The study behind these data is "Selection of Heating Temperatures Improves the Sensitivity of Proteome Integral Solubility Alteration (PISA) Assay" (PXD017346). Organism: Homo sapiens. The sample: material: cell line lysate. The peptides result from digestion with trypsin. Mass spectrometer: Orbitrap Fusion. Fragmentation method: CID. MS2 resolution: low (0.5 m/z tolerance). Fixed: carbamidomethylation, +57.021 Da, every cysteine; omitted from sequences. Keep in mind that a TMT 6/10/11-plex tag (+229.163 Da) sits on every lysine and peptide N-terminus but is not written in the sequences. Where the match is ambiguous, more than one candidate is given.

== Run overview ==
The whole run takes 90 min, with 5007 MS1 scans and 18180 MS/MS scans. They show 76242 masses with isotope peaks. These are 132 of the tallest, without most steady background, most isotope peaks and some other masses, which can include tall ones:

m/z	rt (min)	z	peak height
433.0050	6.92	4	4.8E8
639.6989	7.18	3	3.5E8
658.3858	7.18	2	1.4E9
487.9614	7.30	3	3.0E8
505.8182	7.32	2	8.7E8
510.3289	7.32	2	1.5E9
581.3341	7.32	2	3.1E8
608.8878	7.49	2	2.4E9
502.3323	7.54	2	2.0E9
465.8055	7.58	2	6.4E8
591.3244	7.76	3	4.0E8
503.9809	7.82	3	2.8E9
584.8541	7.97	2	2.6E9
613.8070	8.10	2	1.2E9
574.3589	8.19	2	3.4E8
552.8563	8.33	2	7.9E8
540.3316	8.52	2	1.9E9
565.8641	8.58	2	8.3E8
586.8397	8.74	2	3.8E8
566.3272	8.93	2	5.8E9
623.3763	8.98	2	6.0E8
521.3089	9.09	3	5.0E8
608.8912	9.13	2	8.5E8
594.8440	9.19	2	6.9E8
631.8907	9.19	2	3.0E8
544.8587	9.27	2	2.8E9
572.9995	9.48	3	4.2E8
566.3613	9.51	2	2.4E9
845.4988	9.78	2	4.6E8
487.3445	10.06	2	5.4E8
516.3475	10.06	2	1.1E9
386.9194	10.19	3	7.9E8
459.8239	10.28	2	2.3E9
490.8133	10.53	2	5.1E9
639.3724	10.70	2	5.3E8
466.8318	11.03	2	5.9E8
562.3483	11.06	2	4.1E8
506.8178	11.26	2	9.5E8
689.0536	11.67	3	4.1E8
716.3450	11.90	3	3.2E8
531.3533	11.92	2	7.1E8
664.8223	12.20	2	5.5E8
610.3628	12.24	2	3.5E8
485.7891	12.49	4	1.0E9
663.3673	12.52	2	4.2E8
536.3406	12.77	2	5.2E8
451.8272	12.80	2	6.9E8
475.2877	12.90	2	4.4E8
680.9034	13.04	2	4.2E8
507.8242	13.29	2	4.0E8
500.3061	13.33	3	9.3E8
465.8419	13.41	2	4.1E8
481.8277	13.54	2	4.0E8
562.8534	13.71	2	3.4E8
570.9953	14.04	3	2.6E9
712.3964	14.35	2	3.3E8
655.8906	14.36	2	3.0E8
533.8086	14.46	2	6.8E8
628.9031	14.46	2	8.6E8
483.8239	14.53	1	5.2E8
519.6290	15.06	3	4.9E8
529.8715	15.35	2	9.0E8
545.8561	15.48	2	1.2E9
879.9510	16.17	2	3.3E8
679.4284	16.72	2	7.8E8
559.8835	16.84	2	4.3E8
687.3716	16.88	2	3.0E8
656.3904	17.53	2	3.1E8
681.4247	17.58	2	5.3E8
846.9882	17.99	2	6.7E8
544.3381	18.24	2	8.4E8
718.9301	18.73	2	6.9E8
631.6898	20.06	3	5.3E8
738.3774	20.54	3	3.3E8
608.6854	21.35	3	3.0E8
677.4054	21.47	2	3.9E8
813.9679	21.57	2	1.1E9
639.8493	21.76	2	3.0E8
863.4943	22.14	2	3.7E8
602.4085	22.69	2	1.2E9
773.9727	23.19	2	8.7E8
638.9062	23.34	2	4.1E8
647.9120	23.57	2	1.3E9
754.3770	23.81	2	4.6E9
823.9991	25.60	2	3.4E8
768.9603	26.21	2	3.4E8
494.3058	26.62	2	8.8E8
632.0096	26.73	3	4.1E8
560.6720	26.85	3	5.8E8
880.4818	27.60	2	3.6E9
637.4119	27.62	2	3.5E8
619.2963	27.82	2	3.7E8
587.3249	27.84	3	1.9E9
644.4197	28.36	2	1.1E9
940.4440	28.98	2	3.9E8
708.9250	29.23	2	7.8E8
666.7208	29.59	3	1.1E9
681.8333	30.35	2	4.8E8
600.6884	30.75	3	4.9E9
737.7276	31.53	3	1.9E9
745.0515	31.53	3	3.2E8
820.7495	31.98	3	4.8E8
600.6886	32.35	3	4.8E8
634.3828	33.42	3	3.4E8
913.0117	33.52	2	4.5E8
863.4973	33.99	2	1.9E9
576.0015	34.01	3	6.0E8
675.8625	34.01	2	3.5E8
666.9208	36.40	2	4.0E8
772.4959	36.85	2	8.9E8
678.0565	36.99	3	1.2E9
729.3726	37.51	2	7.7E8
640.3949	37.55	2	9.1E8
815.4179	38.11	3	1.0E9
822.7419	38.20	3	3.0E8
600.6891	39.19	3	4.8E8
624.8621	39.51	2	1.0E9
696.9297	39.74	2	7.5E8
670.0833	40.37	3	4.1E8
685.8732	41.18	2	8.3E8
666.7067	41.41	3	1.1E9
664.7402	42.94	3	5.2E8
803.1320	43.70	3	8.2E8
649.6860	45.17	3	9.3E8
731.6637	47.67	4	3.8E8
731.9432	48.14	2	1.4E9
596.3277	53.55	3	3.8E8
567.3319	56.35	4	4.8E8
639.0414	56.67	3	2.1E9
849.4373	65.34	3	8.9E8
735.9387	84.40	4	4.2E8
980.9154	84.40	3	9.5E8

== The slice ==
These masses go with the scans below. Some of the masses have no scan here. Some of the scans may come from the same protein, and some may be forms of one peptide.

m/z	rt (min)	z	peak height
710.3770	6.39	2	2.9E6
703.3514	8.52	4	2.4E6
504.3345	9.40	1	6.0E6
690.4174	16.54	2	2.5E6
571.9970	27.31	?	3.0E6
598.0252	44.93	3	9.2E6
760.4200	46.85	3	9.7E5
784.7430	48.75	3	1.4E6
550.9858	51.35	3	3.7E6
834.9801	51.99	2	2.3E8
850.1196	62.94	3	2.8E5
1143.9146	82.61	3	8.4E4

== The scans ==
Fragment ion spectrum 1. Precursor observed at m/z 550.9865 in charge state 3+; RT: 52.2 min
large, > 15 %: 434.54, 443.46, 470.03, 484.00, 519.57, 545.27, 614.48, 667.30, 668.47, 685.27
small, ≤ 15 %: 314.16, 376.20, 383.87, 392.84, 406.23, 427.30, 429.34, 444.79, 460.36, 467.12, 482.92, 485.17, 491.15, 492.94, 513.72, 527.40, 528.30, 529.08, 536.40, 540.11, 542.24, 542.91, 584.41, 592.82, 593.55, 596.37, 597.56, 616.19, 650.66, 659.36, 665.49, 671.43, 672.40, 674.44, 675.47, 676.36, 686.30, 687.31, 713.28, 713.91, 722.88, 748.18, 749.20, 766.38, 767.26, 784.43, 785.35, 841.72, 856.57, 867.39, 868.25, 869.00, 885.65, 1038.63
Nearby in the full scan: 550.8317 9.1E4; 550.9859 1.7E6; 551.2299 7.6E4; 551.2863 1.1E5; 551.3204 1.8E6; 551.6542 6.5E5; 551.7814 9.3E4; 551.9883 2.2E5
Interpretation: unassigned

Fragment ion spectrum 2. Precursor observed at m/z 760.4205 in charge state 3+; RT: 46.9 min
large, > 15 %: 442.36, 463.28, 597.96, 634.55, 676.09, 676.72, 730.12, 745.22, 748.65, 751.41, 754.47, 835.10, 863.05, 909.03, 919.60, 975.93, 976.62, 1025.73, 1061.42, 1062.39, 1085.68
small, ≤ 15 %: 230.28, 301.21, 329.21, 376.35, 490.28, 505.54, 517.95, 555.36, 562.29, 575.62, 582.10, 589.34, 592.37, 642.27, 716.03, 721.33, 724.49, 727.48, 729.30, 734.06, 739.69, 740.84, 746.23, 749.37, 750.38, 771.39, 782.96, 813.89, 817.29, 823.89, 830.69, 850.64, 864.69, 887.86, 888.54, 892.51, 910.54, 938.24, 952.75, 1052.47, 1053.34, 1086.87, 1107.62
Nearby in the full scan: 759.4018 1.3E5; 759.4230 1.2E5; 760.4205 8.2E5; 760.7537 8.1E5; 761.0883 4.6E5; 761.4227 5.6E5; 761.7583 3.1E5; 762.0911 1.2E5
Interpretation: none found

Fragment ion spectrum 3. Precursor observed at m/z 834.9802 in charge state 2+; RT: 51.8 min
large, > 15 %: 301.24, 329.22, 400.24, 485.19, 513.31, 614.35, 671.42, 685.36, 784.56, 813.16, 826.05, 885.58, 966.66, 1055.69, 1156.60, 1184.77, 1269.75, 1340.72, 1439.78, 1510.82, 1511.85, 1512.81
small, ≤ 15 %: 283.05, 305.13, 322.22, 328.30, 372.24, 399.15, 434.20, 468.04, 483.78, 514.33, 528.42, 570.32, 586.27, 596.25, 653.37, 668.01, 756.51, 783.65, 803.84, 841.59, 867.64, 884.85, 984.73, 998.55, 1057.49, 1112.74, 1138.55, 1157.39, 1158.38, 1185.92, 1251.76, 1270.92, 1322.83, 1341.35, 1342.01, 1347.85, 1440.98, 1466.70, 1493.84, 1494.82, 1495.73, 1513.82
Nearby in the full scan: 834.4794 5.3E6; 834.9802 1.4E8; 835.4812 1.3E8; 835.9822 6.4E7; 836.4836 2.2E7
Interpretation: VALTGLTVAEYFR
Assignment confidence: 99%
Other contenders: none
Labelled peaks: {"y2": 322.22, "y3": 485.19, "y4": 614.35, "y5": 685.36, "y8": 998.55, "y9²⁺": 528.42, "y10": 1156.60, "y11": 1269.75, "y12": 1340.72, "b1": 329.22, "b2": 400.24, "b3": 513.31, "b5": 671.42, "b8": 984.73, "b10": 1184.77, "b11": 1347.85, "b12": 1494.82, "y2-NH3": 305.13, "y7-H2O²⁺": 434.20, "y10-H2O": 1138.55, "y11-H2O": 1251.76, "y12-H2O": 1322.83, "b5-H2O": 653.37, "b7-H2O": 867.64, "b8-H2O": 966.66, "a1": 301.24, "a2": 372.24, "a6": 756.51, "b6 or y6": 784.56, "b7 or y7": 885.58, "b9 or y9": 1055.69, "prec-H2O²⁺": 826.05, "b3 13C": 514.33, "b10 13C": 1185.92, "y11 13C": 1270.92, "b12 13C": 1495.73}

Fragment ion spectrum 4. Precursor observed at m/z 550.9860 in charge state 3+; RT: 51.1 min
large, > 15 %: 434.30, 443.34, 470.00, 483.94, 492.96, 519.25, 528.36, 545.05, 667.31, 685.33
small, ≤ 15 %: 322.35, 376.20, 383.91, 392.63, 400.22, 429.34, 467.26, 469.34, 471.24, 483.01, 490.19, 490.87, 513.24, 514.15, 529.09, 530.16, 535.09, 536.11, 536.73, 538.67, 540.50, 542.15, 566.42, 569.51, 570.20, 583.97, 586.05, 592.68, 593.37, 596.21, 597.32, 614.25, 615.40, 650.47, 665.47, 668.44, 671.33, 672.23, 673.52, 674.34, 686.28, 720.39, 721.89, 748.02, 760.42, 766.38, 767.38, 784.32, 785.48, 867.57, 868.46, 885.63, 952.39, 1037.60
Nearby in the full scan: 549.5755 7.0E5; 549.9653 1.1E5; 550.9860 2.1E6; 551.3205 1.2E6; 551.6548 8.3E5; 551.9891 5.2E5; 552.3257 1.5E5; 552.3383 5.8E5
Interpretation: unidentified

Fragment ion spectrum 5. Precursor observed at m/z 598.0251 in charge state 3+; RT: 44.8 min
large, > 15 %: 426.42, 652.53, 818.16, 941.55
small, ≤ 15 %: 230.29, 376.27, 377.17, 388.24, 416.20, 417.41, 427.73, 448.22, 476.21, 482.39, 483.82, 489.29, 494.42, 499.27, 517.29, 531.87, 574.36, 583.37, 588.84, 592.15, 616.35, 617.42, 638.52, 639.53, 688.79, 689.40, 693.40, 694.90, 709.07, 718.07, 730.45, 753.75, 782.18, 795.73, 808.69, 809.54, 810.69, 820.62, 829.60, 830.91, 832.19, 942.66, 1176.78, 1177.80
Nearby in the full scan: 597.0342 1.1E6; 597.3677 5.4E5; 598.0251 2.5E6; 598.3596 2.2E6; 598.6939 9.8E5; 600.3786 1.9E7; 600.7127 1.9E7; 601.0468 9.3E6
Interpretation: GETVPLDVLQIK + a sodium ion in place of a proton (+21.982 Da) (site open)
Assignment confidence: 90%
Other contenders: none
Labelled peaks: {"y1": 376.27, "y5": 829.60, "y6²⁺": 483.82, "y8": 1176.78, "y9²⁺": 638.52, "y10²⁺": 689.40, "b2": 416.20, "b3": 517.29, "b4": 616.35, "b7²⁺": 482.39, "b10²⁺": 652.53, "b11²⁺": 709.07, "prec-H2O³⁺": 592.15, "y1 13C": 377.17, "y8 13C": 1177.80}

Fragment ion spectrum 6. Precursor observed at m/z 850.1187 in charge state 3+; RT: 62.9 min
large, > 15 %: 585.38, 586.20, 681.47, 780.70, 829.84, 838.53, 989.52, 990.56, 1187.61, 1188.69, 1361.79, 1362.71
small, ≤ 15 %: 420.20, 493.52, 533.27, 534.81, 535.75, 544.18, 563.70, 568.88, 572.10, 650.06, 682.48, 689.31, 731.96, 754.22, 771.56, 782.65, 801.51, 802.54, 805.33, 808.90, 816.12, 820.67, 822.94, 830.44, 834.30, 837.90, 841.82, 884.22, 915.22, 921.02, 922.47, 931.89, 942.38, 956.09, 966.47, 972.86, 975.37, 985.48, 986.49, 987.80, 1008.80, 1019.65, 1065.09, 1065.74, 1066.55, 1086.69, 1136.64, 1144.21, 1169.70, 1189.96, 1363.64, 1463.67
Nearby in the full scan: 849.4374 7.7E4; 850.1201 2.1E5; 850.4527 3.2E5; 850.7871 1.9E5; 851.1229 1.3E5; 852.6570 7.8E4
Interpretation: GWVTQIATTPQFPDMILSASR
Assignment confidence: 90%
Other contenders: none
Labelled peaks: {"y4": 420.20, "y5": 533.27, "y9": 989.52, "y10": 1136.64, "y10²⁺": 568.88, "y12": 1361.79, "y12²⁺": 681.47, "y13²⁺": 731.96, "y14²⁺": 782.65, "b5": 801.51, "b7": 985.48, "b7²⁺": 493.52, "b8": 1086.69, "b12²⁺": 780.70, "b16²⁺": 1008.80, "b17²⁺": 1065.09, "b19²⁺": 1144.21, "b9-H2O": 1169.70, "b12-H2O²⁺": 771.56, "b9 or b20²⁺": 1187.61, "b7 13C": 986.49, "y9 13C": 990.56, "y12 13C": 1362.71}

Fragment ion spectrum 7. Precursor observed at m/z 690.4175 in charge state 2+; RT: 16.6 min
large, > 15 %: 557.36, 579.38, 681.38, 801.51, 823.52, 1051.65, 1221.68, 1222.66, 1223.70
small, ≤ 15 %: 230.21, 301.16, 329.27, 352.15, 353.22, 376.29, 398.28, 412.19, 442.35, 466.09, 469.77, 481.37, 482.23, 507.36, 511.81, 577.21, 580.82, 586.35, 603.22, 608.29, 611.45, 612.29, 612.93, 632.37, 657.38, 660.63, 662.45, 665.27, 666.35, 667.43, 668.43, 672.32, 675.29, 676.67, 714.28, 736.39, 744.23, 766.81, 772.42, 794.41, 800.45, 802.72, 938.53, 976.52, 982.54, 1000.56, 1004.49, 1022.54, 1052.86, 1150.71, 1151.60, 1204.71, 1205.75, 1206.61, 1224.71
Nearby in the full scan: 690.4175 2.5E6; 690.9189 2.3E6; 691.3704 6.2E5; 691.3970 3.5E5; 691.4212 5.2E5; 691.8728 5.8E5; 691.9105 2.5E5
Interpretation: VLDSGAPIK and a sodium ion in place of a proton (+21.982 Da), position not fixed by the fragments
Assignment confidence: 90%
Other contenders: none
Labelled peaks: {"y1": 376.29, "y3": 586.35, "y4": 657.38, "y6": 801.51, "y7": 938.53, "y7²⁺": 469.77, "y8": 1051.65, "b1": 329.27, "b2": 442.35, "b3": 579.38, "b4": 666.35, "b6": 794.41, "b8": 1004.49, "a1": 301.16, "prec-H2O²⁺": 681.38}

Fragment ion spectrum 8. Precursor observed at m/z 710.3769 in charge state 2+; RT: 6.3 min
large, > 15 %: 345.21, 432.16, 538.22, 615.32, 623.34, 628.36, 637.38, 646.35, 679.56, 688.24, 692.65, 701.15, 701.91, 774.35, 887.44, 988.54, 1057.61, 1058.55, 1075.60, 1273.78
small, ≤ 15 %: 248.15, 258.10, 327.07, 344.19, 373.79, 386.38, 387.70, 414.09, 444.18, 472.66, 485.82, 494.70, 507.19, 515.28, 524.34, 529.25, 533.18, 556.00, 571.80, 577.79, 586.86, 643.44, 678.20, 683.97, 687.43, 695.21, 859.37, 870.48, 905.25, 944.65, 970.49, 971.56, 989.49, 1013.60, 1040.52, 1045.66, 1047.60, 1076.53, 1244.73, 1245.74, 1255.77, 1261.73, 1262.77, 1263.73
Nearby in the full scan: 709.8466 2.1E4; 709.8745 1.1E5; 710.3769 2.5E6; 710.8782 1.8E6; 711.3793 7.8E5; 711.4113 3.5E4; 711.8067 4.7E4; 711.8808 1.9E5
Interpretation: REQMLTSPTQ
Assignment confidence: 99%
Other contenders: none
Labelled peaks: {"y2": 248.15, "y3": 345.21, "y4": 432.16, "y5": 533.18, "y6": 646.35, "b1": 386.38, "b2": 515.28, "b3": 643.44, "b4": 774.35, "b5": 887.44, "b6": 988.54, "b7": 1075.60, "b8²⁺": 586.86, "b9": 1273.78, "b9²⁺": 637.38, "y3-H2O": 327.07, "y6-H2O": 628.36, "b5-NH3": 870.48, "b6-H2O": 970.49, "b7-H2O": 1057.61, "b9-H2O": 1255.77, "a3": 615.32, "a7": 1047.60, "a9": 1245.74, "b6 13C": 989.49, "b7 13C": 1076.53}

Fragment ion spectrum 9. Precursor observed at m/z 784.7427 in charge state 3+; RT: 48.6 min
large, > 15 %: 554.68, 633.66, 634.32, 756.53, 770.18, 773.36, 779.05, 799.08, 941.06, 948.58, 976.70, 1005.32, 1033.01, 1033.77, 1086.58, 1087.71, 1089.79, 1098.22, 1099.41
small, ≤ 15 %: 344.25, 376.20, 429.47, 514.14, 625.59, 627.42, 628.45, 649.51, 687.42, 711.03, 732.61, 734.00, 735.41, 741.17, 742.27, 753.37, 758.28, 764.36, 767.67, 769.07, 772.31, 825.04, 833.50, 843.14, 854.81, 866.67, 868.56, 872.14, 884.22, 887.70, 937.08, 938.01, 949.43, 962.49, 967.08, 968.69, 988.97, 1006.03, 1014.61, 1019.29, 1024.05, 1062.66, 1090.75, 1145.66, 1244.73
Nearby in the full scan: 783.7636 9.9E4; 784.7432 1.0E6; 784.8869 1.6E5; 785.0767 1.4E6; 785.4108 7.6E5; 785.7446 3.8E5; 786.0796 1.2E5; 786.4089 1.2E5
Interpretation: NLGIESQDVMQQATNAILR with a sodium ion in place of a proton (+21.982 Da) (unlocalised)
Assignment confidence: 90%
Other contenders: none
Labelled peaks: {"y6": 687.42, "y7": 758.28, "y9": 1014.61, "y10": 1145.66, "y11": 1244.73, "y14²⁺": 799.08, "y17²⁺": 948.58, "y18²⁺": 1005.32, "b1": 344.25, "b3": 514.14, "b4": 627.42, "b5": 756.53, "b11²⁺": 734.00, "b13²⁺": 833.50, "b14²⁺": 884.22, "b15²⁺": 941.06, "b16²⁺": 976.70, "b17²⁺": 1033.01, "b18²⁺": 1089.79, "y8-H2O": 868.56, "b17-H2O²⁺": 1024.05, "a2": 429.47, "prec-H2O³⁺": 779.05}

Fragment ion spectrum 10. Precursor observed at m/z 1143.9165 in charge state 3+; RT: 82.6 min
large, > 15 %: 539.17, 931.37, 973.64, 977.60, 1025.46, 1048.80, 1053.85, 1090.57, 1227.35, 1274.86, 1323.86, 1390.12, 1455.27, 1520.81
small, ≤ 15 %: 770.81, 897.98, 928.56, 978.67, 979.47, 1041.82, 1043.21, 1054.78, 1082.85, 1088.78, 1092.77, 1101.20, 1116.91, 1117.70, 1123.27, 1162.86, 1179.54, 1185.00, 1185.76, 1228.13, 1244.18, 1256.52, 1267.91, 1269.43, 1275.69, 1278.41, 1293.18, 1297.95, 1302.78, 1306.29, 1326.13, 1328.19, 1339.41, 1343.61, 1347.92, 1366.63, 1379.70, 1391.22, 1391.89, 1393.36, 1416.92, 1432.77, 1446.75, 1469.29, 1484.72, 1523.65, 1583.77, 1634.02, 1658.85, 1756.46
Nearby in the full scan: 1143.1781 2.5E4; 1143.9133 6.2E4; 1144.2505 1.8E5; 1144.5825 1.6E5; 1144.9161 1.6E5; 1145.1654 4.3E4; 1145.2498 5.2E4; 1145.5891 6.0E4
Interpretation: MYMEFPQLYNNSVVCSFLPEVIYK
Assignment confidence: 90%
Other contenders: none
Labelled peaks: {"y2": 539.17, "y6": 977.60, "y7": 1090.57, "y10": 1484.72, "y11": 1583.77, "y20²⁺": 1323.86, "b5": 931.37, "b8": 1269.43, "b9": 1432.77, "b14²⁺": 973.64, "b15²⁺": 1053.85, "b18²⁺": 1227.35, "b21²⁺": 1390.12, "y6 13C": 978.67}

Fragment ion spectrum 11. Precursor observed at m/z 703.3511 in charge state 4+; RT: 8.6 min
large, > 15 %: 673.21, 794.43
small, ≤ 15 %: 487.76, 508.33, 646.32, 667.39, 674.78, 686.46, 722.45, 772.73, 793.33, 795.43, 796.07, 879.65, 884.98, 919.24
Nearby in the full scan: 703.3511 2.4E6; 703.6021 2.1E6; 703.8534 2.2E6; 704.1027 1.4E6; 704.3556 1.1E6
Interpretation: GPPPTDPYGRPPPYDRGDYGPPGR
Assignment confidence: 90%
Other contenders: none
Labelled peaks: {"y6": 646.32, "y14²⁺": 772.73, "y18³⁺": 673.21, "b6": 794.43, "b6 13C": 795.43}

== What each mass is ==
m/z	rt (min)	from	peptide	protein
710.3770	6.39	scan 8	REQMLTSPTQ	AGK
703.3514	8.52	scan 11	GPPPTDPYGRPPPYDRGDYGPPGR	CPSF6
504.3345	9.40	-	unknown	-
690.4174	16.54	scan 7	VLDSGAPIK and a sodium ion in place of a proton (+21.982 Da), position not fixed by the fragments	ATP5F1B
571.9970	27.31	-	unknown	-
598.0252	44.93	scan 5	GETVPLDVLQIK, carrying a sodium ion in place of a proton (+21.982 Da) at an undetermined site	AGK
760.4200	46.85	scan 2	unknown	-
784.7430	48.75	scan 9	NLGIESQDVMQQATNAILR, carrying a sodium ion in place of a proton (+21.982 Da) at an undetermined site	DDX46
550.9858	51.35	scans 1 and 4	unknown	-
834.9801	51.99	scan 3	VALTGLTVAEYFR	ATP5F1B
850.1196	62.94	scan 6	GWVTQIATTPQFPDMILSASR	RACK1
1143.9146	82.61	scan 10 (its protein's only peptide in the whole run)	MYMEFPQLYNNSVVCSFLPEVIYK	GDE1 (rests on one peptide)

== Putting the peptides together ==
- Scans 3 and 7: 2 peptides of ATP synthase F(1) complex subunit beta, mitochondrial (ATP5F1B, P06576). These scans cover residues 125-133 and 282-294 of its 529 residues.
- Scans 5 and 8: 2 peptides of Acylglycerol kinase, mitochondrial (AGK, Q53H12). These scans cover residues 185-196 and 413-422 of its 422 residues.